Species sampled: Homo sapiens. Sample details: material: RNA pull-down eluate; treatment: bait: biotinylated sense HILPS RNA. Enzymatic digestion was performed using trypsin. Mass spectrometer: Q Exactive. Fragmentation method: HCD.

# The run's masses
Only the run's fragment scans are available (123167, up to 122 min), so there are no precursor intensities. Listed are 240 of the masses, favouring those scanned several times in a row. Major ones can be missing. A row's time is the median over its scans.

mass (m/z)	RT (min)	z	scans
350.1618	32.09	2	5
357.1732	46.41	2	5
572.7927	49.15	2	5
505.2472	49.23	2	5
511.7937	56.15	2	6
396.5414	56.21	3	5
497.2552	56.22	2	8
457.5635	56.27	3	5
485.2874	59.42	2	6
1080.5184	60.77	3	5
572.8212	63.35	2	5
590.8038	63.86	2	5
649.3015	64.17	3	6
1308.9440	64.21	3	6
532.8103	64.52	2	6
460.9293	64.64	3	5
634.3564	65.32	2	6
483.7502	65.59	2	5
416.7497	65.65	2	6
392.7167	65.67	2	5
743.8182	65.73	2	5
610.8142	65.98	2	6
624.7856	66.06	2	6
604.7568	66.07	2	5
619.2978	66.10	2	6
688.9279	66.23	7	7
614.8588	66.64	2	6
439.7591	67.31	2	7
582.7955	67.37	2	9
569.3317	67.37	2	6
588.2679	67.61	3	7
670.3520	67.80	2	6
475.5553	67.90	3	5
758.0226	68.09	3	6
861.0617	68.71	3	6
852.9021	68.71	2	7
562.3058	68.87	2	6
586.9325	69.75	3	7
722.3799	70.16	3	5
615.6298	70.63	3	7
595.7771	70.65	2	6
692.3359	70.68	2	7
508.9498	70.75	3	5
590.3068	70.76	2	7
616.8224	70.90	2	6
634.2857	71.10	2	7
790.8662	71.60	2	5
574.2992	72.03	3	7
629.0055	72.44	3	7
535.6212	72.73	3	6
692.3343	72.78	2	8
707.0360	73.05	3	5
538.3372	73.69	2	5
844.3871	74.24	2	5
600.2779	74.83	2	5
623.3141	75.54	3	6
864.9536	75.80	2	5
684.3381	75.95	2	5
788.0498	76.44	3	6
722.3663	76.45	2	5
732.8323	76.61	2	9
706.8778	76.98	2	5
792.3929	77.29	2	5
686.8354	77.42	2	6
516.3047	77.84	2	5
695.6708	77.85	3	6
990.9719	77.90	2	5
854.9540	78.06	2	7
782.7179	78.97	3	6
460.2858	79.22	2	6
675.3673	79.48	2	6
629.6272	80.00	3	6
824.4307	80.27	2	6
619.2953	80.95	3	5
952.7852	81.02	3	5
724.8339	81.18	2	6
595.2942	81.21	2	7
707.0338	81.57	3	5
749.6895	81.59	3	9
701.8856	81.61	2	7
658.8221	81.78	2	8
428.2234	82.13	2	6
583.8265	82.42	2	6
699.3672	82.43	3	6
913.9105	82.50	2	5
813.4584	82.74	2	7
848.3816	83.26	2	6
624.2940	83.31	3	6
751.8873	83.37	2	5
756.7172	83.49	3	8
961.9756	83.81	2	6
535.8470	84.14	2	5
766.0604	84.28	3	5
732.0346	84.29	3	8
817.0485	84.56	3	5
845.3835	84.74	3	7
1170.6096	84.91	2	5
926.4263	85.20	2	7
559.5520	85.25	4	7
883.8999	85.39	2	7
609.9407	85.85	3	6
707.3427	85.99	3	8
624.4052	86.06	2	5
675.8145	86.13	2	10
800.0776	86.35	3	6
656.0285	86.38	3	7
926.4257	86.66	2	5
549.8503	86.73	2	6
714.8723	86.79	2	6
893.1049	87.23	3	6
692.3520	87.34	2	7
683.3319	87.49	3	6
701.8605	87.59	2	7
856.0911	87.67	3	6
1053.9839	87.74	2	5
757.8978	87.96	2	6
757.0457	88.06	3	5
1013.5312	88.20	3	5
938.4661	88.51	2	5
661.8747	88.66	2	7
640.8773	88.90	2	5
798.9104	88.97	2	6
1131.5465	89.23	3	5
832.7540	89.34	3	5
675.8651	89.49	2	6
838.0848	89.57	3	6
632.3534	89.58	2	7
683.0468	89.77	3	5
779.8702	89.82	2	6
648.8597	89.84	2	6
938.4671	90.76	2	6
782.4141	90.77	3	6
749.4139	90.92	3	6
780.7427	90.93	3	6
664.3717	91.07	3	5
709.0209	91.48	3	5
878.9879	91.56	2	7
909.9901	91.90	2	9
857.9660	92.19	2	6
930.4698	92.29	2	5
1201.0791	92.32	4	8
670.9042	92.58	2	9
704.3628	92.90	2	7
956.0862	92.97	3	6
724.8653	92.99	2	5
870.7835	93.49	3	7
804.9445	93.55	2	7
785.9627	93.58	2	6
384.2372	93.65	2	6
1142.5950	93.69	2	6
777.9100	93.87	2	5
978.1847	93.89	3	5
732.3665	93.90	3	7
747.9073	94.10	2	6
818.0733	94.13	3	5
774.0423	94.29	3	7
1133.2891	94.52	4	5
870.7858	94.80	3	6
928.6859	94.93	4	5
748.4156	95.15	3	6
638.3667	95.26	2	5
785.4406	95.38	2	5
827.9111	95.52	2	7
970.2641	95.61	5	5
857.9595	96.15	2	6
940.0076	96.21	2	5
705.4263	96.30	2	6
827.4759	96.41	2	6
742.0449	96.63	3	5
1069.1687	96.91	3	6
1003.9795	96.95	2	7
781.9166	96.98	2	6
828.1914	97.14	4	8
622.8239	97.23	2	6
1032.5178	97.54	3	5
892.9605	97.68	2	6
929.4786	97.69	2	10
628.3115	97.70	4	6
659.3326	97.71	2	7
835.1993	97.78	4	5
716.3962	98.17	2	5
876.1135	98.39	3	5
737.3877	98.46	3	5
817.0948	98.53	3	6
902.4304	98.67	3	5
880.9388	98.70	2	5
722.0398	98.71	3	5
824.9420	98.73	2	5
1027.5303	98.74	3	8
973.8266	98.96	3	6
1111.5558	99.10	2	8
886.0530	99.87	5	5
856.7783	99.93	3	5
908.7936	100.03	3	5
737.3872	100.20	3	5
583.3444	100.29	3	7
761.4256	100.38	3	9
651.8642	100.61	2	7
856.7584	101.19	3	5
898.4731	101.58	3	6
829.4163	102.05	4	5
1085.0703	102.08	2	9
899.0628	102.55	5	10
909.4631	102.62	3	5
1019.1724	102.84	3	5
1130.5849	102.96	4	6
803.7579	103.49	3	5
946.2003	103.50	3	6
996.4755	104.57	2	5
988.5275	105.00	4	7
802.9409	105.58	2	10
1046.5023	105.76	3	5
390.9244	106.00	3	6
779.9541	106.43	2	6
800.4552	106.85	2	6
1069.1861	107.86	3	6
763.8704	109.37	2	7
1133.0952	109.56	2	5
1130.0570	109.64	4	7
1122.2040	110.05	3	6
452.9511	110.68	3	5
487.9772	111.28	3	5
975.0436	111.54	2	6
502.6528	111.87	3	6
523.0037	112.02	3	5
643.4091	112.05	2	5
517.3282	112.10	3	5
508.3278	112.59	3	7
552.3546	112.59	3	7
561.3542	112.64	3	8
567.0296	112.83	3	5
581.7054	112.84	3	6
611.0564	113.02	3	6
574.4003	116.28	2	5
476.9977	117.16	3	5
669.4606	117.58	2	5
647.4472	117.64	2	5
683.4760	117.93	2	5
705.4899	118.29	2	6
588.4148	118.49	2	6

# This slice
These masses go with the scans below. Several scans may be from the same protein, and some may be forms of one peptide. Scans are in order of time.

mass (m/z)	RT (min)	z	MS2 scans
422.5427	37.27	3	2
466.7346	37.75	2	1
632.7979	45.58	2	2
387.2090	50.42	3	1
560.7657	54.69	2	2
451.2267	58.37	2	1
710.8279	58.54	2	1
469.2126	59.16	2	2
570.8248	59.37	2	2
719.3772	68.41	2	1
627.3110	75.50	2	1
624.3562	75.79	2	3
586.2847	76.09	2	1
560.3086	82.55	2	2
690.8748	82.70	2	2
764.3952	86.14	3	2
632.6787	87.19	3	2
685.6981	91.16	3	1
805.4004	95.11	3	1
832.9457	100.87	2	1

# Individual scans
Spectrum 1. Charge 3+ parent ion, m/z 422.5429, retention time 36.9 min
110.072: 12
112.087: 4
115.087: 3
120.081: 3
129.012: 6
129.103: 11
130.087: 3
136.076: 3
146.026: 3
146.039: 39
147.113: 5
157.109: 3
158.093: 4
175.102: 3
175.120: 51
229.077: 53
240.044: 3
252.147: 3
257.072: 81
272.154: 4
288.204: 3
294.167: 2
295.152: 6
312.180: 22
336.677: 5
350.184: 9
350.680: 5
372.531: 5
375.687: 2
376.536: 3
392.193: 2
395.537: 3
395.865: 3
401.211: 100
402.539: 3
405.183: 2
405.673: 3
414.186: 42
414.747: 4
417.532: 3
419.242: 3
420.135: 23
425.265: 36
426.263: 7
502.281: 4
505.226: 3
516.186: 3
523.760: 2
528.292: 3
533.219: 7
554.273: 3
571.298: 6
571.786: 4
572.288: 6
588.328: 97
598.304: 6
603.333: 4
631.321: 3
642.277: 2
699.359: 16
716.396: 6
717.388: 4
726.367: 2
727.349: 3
Candidate peptides:
- RREEEM[Oxidation]MIR (confidence 0.85)
Protein: Splicing factor, proline- and glutamine-rich (SFPQ, P23246)
Fragment ions: 112.087 imm. R-NH3; 157.109 b2++; 158.093 y1-NH3; 175.120 y1; 288.204 y2; 401.211 p-CH4SO+++; 419.242 y3; 502.281 y4-CH4SO; 554.273 b4-NH3; 571.298 b4

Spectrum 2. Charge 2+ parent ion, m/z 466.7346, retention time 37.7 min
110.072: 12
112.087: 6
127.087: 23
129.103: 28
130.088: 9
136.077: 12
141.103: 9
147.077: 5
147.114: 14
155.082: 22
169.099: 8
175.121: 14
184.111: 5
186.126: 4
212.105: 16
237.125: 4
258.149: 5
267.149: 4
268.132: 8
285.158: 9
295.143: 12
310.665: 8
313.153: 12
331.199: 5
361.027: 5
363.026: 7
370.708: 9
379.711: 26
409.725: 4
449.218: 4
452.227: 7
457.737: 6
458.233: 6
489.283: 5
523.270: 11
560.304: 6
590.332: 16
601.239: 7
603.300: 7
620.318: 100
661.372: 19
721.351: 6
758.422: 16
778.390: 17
Candidate peptides:
- GPGTPAGYGR (confidence 0.99)
Protein: Splicing factor, proline- and glutamine-rich (SFPQ, P23246)
Fragment ions: 112.087 imm. R-NH3; 127.087 a2; 136.077 imm. Y; 141.103 int PA-CO; 155.082 b2; 169.099 int PA; 175.121 y1; 184.111 a3; 212.105 b3; 285.158 a4; 295.143 b4-H2O; 310.665 y6++; 313.153 b4; 452.227 y4; 457.737 p-H2O++; 523.270 y5; 603.300 y6-NH3; 620.318 y6; 778.390 y8

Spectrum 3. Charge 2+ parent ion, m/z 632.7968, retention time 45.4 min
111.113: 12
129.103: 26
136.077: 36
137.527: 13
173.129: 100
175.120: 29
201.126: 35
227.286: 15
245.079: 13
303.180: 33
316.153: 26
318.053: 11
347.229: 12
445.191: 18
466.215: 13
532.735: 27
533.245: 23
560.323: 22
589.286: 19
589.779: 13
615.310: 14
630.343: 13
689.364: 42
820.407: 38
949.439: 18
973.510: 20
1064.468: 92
Candidate peptides:
- SLDEMEKQ[Deamidated]QR (confidence 0.85)
- SLDEMEKQQ[Deamidated]R (confidence 0.10)
Localization is not certain.
Protein: Splicing factor, proline- and glutamine-rich (SFPQ, P23246)
Fragment ions, assuming the first: 173.129 a2; 175.120 y1; 201.126 b2; 245.079 int DE; 303.180 y2; 316.153 b3; 445.191 b4; 532.735 y8++; 560.323 y4; 589.286 y9++; 689.364 y5; 820.407 y6; 949.439 y7; 1064.468 y8

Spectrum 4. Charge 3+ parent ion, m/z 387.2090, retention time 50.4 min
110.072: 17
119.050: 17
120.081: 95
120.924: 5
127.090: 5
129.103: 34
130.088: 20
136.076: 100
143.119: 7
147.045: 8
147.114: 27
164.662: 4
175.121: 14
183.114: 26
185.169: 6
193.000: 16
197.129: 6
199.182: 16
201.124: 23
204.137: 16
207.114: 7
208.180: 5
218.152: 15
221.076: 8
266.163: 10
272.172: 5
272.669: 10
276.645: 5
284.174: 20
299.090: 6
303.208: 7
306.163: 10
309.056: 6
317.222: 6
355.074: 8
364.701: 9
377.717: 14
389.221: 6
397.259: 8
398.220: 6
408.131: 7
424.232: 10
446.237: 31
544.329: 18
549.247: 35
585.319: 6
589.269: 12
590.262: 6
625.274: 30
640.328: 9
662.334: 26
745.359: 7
Candidate peptides: not identified

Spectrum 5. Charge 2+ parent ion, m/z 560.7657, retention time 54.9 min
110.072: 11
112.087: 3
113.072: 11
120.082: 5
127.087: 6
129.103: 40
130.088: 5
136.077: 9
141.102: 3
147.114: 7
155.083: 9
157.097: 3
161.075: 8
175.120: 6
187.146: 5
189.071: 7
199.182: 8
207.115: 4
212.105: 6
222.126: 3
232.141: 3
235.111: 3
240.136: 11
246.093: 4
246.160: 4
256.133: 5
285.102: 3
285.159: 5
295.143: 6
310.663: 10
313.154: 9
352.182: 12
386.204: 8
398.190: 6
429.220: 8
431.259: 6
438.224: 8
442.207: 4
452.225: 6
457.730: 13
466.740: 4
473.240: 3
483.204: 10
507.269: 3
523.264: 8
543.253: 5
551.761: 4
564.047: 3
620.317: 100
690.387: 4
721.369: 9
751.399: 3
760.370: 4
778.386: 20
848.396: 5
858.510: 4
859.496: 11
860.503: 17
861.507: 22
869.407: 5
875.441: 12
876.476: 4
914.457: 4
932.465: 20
Against scan 2, this peptide measures about 188.06 Da heavier. The peaks in common include that scan's y1, y4, y5, y6, y6++ and y8.
Candidate peptides:
- GMGPGTPAGYGR (confidence 0.99)
Protein: Splicing factor, proline- and glutamine-rich (SFPQ, P23246)
Fragment ions: 112.087 imm. R-NH3; 127.087 int GP-CO; 136.077 imm. Y; 155.083 int GP; 161.075 a2; 175.120 y1; 189.071 b2; 212.105 int GPG; 232.141 y2; 246.093 b3; 256.133 int PGT; 310.663 y6++; 313.154 int GPGT; 352.182 y7-H2O++; 429.220 y9-H2O++; 438.224 y9++; 452.225 y4; 457.730 y10-H2O++; 466.740 y10++; 483.204 b6-H2O; 523.264 y5; 551.761 p-H2O++; 620.317 y6; 721.369 y7; 760.370 y8-H2O; 778.386 y8; 875.441 y9; 914.457 y10-H2O; 932.465 y10

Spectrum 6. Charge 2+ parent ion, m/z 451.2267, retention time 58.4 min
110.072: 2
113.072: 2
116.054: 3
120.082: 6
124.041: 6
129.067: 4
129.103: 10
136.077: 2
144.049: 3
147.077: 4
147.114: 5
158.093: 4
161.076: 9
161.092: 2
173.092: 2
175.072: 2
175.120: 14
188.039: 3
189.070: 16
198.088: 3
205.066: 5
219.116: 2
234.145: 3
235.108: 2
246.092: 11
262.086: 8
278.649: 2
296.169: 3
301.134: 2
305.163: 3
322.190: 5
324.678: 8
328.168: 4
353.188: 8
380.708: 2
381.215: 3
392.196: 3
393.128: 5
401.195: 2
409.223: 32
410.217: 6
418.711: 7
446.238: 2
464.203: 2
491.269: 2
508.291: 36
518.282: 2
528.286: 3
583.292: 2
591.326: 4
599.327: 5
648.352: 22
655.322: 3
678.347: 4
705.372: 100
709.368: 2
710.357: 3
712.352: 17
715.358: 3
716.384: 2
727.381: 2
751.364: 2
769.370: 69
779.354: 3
Candidate peptides:
- SSQAFFSK (confidence 0.90)
Protein: U3 small nucleolar ribonucleoprotein protein MPP10 (MPHOSPH10, O00566)
Fragment ions: 120.082 imm. F; 129.103 y1-H2O; 147.077 a2; 147.114 y1; 175.072 b2; 234.145 y2; 381.215 y3; 528.286 y4; 599.327 y5; 709.368 y6-H2O; 710.357 y6-NH3; 727.381 y6
Probably mixed in: MGGM[Oxidation]VSFR, charge 2, m/z 450.71; its peaks: 175.120 y1; 189.070 b2; 246.092 b3; 322.190 y2; 393.128 b4; 409.223 y3; 508.291 y4; 655.322 y5; 712.352 y6; 769.370 y7

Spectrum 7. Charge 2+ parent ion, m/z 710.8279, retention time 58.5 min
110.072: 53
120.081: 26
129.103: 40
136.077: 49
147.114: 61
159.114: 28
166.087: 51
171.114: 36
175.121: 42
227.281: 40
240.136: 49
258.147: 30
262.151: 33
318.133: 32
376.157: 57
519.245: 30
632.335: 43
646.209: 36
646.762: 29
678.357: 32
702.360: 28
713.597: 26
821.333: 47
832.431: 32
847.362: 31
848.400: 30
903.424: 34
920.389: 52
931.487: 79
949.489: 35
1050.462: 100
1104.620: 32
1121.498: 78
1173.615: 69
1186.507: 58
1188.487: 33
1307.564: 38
Candidate peptides:
- LGEASDSELADADK (confidence 0.99)
Protein: Centrosomal protein of 170 kDa (CEP170, Q5SW79)
Fragment ions: 129.103 y1-H2O; 147.114 y1; 171.114 b2; 519.245 y5; 632.335 y6; 848.400 y8; 1050.462 y10; 1121.498 y11; 1307.564 y13

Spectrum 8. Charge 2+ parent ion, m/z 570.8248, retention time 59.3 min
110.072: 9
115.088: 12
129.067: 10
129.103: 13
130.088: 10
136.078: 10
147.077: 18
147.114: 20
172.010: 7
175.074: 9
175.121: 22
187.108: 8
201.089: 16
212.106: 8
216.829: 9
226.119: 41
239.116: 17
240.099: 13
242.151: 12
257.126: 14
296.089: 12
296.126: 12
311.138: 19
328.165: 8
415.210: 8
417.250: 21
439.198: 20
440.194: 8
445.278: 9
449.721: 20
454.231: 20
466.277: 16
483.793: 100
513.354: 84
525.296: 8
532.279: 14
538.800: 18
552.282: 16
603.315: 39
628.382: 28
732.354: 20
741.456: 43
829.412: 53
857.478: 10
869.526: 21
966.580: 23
Candidate peptides:
- SSPQLDPLRK (confidence 0.99)
Protein: Protein LSM14 homolog A (LSM14A, Q8ND56)
Fragment ions: 129.103 y1-H2O; 130.088 y1-NH3; 147.077 a2; 147.114 y1; 175.074 b2; 454.231 int PQLD; 483.793 y8++; 513.354 y4; 628.382 y5; 869.526 y7; 966.580 y8

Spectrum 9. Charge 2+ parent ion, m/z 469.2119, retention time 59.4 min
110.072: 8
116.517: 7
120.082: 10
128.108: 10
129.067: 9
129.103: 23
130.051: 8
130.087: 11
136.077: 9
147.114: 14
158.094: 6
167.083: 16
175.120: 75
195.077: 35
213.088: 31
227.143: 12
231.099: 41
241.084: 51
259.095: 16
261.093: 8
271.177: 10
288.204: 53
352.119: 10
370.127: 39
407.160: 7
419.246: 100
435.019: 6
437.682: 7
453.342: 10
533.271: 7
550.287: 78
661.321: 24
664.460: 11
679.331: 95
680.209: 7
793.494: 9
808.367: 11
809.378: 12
Compared with scan 1, the neutral mass is about 328.20 Da lighter. Recurring here: that scan's y1, y2 and y3.
Candidate peptides:
- EEEMMIR (confidence 0.99)
Protein: Splicing factor, proline- and glutamine-rich (SFPQ, P23246)
Fragment ions: 158.094 y1-NH3; 175.120 y1; 231.099 a2; 241.084 b2-H2O; 259.095 b2; 261.093 int EM; 271.177 y2-NH3; 288.204 y2; 370.127 b3-H2O; 419.246 y3; 550.287 y4; 661.321 y5-H2O; 679.331 y5; 808.367 y6

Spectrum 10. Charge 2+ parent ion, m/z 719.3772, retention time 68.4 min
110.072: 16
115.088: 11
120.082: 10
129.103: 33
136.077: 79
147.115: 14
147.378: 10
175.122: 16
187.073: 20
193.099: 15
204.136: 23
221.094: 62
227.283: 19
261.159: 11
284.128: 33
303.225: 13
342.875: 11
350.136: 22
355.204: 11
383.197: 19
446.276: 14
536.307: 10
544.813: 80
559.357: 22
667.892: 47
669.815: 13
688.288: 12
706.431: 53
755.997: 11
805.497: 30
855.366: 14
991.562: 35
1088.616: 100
Candidate peptides:
- YGEPGEVFINKGK (confidence 0.99)
Protein: Splicing factor, proline- and glutamine-rich (SFPQ, P23246)
Fragment ions: 120.082 imm. F; 129.103 y1-H2O; 136.077 imm. Y; 147.115 y1; 187.073 int GE; 193.099 a2; 204.136 y2; 221.094 b2; 284.128 int GEP; 350.136 b3; 383.197 int PGEV; 446.276 y4; 536.307 y10-NH3++; 544.813 y10++; 559.357 y5; 706.431 y6; 805.497 y7; 991.562 y9; 1088.616 y10

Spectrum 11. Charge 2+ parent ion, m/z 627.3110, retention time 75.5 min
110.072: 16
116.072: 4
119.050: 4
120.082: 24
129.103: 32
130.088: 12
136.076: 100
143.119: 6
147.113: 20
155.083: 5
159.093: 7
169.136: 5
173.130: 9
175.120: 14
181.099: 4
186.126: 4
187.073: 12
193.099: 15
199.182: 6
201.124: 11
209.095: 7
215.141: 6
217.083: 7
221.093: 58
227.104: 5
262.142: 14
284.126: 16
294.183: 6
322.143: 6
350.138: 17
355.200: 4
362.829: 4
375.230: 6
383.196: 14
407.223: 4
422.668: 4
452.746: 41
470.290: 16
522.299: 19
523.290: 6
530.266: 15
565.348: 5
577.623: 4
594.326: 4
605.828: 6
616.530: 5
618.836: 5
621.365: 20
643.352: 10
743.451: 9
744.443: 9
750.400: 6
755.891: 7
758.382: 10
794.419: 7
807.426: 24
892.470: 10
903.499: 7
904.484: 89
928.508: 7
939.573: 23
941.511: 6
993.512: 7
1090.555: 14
Against scan 10, this peptide measures about 184.13 Da lighter. Shared peaks include that scan's b2, b3 and y1. Shifted by that mass: that scan's y4 to 262.142 (y2 here), y5 to 375.230 (y3 here), y6 to 522.299 (y4 here), y7 to 621.365 (y5 here), y9 to 807.426 (y7 here).
Candidate peptides:
- YGEPGEVFIN[Deamidated]K (confidence 0.99)
Protein: Splicing factor, proline- and glutamine-rich (SFPQ, P23246)
Fragment ions: 120.082 imm. F; 129.103 y1-H2O; 130.088 y1-NH3; 136.076 imm. Y; 147.113 y1; 155.083 int PG; 187.073 int GE; 193.099 a2; 209.095 int EP-H2O; 221.093 b2; 227.104 int EP; 262.142 y2; 284.126 int GEP; 322.143 a3; 350.138 b3; 375.230 y3; 383.196 int PGEV; 452.746 y8++; 522.299 y4; 530.266 int PGEVF; 621.365 y5; 643.352 int PGEVFI; 750.400 y6; 807.426 y7; 904.484 y8; 1090.555 y10

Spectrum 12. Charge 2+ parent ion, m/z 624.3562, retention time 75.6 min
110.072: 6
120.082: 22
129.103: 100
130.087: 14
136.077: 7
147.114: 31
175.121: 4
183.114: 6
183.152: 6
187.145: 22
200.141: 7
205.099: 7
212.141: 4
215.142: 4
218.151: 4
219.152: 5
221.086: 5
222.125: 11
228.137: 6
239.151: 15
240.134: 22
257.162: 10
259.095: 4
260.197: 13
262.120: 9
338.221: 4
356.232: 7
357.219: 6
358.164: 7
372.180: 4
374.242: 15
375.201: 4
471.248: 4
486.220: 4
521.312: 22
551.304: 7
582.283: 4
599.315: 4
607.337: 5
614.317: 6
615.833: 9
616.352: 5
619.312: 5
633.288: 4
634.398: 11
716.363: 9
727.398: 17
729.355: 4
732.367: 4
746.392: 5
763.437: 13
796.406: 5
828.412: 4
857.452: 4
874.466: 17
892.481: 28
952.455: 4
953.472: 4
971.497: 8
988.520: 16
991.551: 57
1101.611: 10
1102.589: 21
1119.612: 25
Candidate peptides:
- KQVEEIFNLK (confidence 0.99)
Protein: General transcription factor II-I (GTF2I, P78347)
Fragment ions: 120.082 imm. F; 129.103 y1-H2O; 130.087 y1-NH3; 147.114 y1; 200.141 int QV-CO; 228.137 int QV; 239.151 b2-H2O; 240.134 b2-NH3; 257.162 b2; 259.095 int EE; 260.197 y2; 262.120 int FN; 338.221 b3-H2O; 356.232 b3; 357.219 y3-NH3; 358.164 int VEE; 372.180 int EEI; 374.242 y3; 471.248 int VEEI; 486.220 int QVEE; 521.312 y4; 551.304 b9++; 614.317 b5; 634.398 y5; 727.398 b6; 763.437 y6; 857.452 b7-NH3; 874.466 b7; 892.481 y7; 971.497 b8-NH3; 988.520 b8; 991.551 y8; 1101.611 b9; 1102.589 y9-NH3; 1119.612 y9

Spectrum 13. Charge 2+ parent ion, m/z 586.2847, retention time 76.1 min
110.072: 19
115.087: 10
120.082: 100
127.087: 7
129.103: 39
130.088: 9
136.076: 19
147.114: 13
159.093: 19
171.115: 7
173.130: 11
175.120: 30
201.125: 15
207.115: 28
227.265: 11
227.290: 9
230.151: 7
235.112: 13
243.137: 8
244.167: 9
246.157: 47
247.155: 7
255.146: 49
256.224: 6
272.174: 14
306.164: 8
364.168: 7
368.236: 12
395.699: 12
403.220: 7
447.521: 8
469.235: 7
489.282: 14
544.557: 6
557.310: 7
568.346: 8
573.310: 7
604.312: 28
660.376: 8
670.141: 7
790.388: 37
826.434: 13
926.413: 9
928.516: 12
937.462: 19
Candidate peptides:
- FSFWDKDAR (confidence 0.99)
Protein: mRNA export factor RAE1 (RAE1, P78406)
Fragment ions: 120.082 imm. F; 159.093 imm. W; 175.120 y1; 207.115 a2; 235.112 b2; 246.157 y2; 364.168 b3-H2O; 395.699 y6++; 469.235 y7++; 489.282 y4; 604.312 y5; 790.388 y6; 926.413 b7; 937.462 y7

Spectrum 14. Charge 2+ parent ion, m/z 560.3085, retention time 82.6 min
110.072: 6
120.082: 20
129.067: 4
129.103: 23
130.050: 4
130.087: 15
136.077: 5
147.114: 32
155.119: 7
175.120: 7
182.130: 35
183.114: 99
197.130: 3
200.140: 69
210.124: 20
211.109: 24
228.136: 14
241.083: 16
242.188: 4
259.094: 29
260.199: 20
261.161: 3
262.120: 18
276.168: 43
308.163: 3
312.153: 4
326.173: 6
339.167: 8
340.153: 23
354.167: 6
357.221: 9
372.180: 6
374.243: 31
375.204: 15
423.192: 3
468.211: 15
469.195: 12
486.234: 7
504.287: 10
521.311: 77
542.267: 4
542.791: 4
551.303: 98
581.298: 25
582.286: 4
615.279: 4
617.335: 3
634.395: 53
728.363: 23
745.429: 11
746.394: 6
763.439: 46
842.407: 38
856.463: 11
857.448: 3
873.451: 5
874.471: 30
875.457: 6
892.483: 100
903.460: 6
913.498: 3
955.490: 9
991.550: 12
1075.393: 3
Relative to scan 12, this peptide measures about 128.10 Da lighter. The peaks in common include scan 12's y1, y2, y3, y4, y5, y6, y7 and y8. Shifted by that mass: scan 12's b3 to 228.136 (b2 here).
Candidate peptides:
- QVEEIFNLK (confidence 0.99)
Protein: General transcription factor II-I (GTF2I, P78347)
Fragment ions: 120.082 imm. F; 129.103 y1-H2O; 130.087 y1-NH3; 147.114 y1; 200.140 a2; 210.124 b2-H2O; 211.109 b2-NH3; 228.136 b2; 241.083 int EE-H2O; 242.188 y2-H2O; 259.094 int EE; 260.199 y2; 261.161 y4++; 262.120 int FN; 339.167 b3-H2O; 340.153 b3-NH3; 354.167 int EEI-H2O; 372.180 int EEI; 374.243 y3; 375.204 int IFN; 468.211 b4-H2O; 469.195 b4-NH3; 504.287 y4-NH3; 521.311 y4; 551.303 p-H2O++; 581.298 b5-H2O; 582.286 b5-NH3; 634.395 y5; 728.363 b6-H2O; 745.429 y6-H2O; 763.439 y6; 842.407 b7-H2O; 874.471 y7-H2O; 875.457 y7-NH3; 892.483 y7; 955.490 b8-H2O; 991.550 y8

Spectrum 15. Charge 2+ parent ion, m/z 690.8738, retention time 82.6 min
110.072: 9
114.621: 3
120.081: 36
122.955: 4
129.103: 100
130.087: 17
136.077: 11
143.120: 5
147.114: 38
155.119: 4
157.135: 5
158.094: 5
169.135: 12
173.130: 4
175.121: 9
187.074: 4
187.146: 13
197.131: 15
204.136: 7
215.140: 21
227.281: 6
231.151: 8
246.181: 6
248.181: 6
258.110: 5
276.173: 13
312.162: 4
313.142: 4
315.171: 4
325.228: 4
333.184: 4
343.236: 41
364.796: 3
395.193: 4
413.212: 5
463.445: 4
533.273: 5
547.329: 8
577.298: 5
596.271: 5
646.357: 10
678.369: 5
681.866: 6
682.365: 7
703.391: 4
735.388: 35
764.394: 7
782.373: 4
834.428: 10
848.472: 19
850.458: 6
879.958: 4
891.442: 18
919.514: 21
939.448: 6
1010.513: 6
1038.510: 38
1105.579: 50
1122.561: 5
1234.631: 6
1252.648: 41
Candidate peptides:
- KFGEAIGMGFPVK (confidence 0.99)
Protein: General transcription factor II-I (GTF2I, P78347)
Fragment ions: 120.081 imm. F; 129.103 y1-H2O; 130.087 y1-NH3; 147.114 y1; 169.135 int PV-CO; 187.074 int GE; 197.131 int PV; 246.181 y2; 248.181 a2; 258.110 int GEA; 276.173 b2; 315.171 b6-NH3++; 325.228 y3-H2O; 343.236 y3; 533.273 b5; 547.329 y5; 646.357 b6; 678.369 y6; 681.866 p-H2O++; 682.365 p-NH3++; 703.391 b7; 735.388 y7; 834.428 b8; 848.472 y8; 891.442 b9; 919.514 y9; 1010.513 a10; 1038.510 b10; 1105.579 y11; 1234.631 b12; 1252.648 y12

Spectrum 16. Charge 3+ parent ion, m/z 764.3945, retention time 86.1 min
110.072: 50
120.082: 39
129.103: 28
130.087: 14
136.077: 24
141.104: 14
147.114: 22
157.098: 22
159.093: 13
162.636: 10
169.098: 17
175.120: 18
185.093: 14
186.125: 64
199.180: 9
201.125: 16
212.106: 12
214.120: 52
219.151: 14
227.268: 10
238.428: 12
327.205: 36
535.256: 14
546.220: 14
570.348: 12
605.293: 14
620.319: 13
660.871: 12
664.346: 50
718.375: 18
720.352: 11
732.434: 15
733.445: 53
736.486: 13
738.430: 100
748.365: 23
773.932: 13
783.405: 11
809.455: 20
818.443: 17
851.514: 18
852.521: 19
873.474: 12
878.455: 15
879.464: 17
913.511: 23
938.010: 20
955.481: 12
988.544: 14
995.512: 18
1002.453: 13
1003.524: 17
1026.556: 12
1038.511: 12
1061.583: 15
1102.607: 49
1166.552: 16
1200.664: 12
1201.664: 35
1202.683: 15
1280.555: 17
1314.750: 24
Candidate peptides:
- SPTMEQAVQ[Deamidated]TASAHLPAPAAVGR (confidence 0.75)
Protein: Protein LSM14 homolog A (LSM14A, Q8ND56), if the peptide is right
Fragment ions: 110.072 imm. H; 157.098 a2; 175.120 y1; 185.093 b2; 546.220 b5; 738.430 y8; 773.932 y16++; 851.514 y9; 852.521 y9 isotope; 873.474 y18++; 1003.524 y20++; 1200.664 y13-NH3

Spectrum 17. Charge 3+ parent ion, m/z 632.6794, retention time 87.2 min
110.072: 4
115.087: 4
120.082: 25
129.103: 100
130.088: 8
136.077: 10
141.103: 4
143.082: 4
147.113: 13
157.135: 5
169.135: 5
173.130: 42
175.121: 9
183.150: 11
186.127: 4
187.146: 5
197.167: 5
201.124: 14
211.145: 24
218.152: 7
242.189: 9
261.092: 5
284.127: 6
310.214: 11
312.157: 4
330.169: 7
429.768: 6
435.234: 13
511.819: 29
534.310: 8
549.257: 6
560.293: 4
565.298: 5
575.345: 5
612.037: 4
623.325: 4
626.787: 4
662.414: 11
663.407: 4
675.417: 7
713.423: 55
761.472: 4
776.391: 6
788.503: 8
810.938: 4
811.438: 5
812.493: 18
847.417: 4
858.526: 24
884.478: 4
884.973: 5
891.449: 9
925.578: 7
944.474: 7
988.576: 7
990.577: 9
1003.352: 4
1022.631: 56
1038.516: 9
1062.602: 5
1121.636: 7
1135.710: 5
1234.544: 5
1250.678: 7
Against scan 15, the neutral mass is about 515.28 Da heavier. Shared peaks include scan 15's b9 and b10. Moved by the same mass: scan 15's y2 to 761.472 (y6 here), y3 to 858.526 (y7 here), y5 to 1062.602 (y9 here), y7 to 1250.678 (y11 here).
Candidate peptides:
- KFGEAIGMGFPVKVPYR (confidence 0.99)
Protein: General transcription factor II-I (GTF2I, P78347)
Fragment ions: 120.082 imm. F; 136.077 imm. Y; 175.121 y1; 429.768 y7++; 435.234 y3; 534.310 y4; 662.414 y5; 761.472 y6; 810.938 y15++; 811.438 y15++ isotope; 858.526 y7; 884.478 y16++; 884.973 y16++ isotope; 891.449 b9; 988.576 y8-NH3; 1038.516 b10; 1062.602 y9; 1250.678 y11

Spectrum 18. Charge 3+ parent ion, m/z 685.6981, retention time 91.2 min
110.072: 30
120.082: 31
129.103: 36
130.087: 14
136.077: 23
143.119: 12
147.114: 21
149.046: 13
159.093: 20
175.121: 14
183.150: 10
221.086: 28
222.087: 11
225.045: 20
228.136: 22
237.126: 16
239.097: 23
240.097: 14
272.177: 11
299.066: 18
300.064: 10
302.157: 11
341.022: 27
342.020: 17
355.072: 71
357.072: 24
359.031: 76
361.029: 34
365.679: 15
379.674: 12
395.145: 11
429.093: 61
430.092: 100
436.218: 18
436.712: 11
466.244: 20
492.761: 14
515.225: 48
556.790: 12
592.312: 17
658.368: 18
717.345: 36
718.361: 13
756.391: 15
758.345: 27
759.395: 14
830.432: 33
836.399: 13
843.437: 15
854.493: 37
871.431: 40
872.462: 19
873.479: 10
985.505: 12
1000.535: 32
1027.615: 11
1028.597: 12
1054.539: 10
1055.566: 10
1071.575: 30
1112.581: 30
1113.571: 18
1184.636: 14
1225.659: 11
Candidate peptides:
- RHDYWLLAGIINHGYAR (confidence 0.99)
Protein: Chromodomain-helicase-DNA-binding protein 4 (CHD4, Q14839)
Fragment ions: 110.072 imm. H; 136.077 imm. Y; 159.093 imm. W; 175.121 y1; 302.157 y5++; 379.674 b5++; 436.218 b6++; 466.244 y4; 492.761 b7++; 556.790 b9++; 717.345 y6; 758.345 b5; 830.432 y7; 843.437 a6; 871.431 b6; 872.462 y15-H2O++; 1000.535 y9; 1054.539 y10-NH3; 1055.566 b8; 1071.575 y10; 1112.581 b9; 1225.659 b10

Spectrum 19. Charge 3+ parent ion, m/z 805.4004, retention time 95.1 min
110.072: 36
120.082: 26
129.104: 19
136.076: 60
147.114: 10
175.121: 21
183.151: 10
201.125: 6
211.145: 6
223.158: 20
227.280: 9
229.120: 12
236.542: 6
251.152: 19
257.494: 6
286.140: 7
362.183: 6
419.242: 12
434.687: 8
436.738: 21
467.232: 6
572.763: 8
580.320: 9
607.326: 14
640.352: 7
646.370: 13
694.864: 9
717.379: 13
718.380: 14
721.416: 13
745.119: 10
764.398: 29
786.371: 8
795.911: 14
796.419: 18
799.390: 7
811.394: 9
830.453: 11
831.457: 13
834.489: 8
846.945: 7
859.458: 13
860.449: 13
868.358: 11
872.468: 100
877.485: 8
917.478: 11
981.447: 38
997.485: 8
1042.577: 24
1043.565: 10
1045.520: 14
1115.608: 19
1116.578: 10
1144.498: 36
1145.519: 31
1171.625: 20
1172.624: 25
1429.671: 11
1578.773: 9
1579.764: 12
Candidate peptides:
- FEAH[Carbamidomethyl]PNDLYVEGLPENIPFR (confidence 0.15)
- FE[Carbamidomethyl]AHPNDLYVEGLPENIPFR (confidence 0.10)
- FEAHPND[Carbamidomethyl]LYVEGLPENIPFR (confidence 0.05)
Localization is not certain.
Protein: General transcription factor II-I (GTF2I, P78347), if the peptide is right
Fragment ions, assuming the first: 110.072 imm. H; 120.082 imm. F; 136.076 imm. Y; 175.121 y1; 183.151 int LP-CO; 201.125 int DL-CO; 211.145 int LP; 229.120 int DL; 286.140 int VEG; 419.242 y3; 434.687 b7++; 436.738 y7++; 572.763 b9++; 646.370 y5; 717.379 y12++; 799.390 p-H2O+++; 811.394 b14-H2O++; 868.358 b7; 872.468 y7; 981.447 b8; 1042.577 y9; 1144.498 b9; 1171.625 y10; 1172.624 y10 isotope

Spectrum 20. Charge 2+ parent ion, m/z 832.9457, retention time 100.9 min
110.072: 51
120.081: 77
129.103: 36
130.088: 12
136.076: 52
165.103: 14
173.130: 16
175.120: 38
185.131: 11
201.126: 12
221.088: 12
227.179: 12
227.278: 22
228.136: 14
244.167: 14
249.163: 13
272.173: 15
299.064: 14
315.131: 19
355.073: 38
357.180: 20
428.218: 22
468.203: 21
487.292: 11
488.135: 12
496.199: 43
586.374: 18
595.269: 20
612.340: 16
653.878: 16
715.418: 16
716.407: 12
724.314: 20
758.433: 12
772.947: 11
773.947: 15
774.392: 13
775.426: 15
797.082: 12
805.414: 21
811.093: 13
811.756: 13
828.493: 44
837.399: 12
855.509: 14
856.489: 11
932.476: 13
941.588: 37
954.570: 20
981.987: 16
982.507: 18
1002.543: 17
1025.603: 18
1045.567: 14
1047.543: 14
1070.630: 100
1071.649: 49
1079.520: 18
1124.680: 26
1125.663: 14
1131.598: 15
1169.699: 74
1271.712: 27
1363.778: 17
Candidate peptides:
- DWGHVELLEVLQAR (confidence 0.99)
Protein: DNA-directed RNA polymerase, mitochondrial (POLRMT, O00411)
Fragment ions: 110.072 imm. H; 175.120 y1; 468.203 a4; 496.199 b4; 586.374 y5; 595.269 b5; 653.878 y11++; 715.418 y6; 724.314 b6; 775.426 y13++; 828.493 y7; 837.399 b7; 932.476 b8-H2O; 941.588 y8; 1070.630 y9; 1079.520 b9; 1169.699 y10; 1363.778 y12
Probably mixed in: INEAIVAVQAIIADPK, charge 2, m/z 832.99; its peaks: 228.136 b2; 244.167 y2; 357.180 b3; 428.218 b4; 954.570 y9; 1025.603 y10; 1124.680 y11

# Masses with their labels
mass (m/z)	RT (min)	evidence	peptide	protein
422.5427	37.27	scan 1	RREEEM[Oxidation]MIR	SFPQ
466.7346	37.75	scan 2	GPGTPAGYGR	SFPQ
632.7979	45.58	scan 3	SLDEMEKQ[Deamidated]QR (site uncertain)	SFPQ
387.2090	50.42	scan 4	unknown	-
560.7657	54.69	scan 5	GMGPGTPAGYGR	SFPQ
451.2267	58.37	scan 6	SSQAFFSK	MPHOSPH10
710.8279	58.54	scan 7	LGEASDSELADADK	CEP170
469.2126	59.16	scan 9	EEEMMIR	SFPQ
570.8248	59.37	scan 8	SSPQLDPLRK	LSM14A
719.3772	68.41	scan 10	YGEPGEVFINKGK	SFPQ
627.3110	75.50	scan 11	YGEPGEVFIN[Deamidated]K	SFPQ
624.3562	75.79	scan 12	KQVEEIFNLK	GTF2I
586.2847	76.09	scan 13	FSFWDKDAR	RAE1
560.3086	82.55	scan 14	QVEEIFNLK	GTF2I
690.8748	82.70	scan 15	KFGEAIGMGFPVK	GTF2I
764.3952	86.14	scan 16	SPTMEQAVQ[Deamidated]TASAHLPAPAAVGR (uncertain)	LSM14A, if the peptide is right
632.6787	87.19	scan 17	KFGEAIGMGFPVKVPYR	GTF2I
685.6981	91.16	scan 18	RHDYWLLAGIINHGYAR	CHD4
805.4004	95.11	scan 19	FEAH[Carbamidomethyl]PNDLYVEGLPENIPFR (only a guess)	GTF2I, if the peptide is right
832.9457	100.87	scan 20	DWGHVELLEVLQAR	POLRMT

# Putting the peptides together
- Scans 1, 2, 3, 5, 9, 10 and 11: 7 peptides of Splicing factor, proline- and glutamine-rich (SFPQ, P23246). These scans cover residues 320-332, 496-505, 573-581 and 682-693 of its 707 residues.
- Scans 12, 14, 15 and 17: 4 peptides of General transcription factor II-I (GTF2I, P78347). These scans cover residues 573-582 and 879-895 of its 998 residues. Scan 19 may belong here too.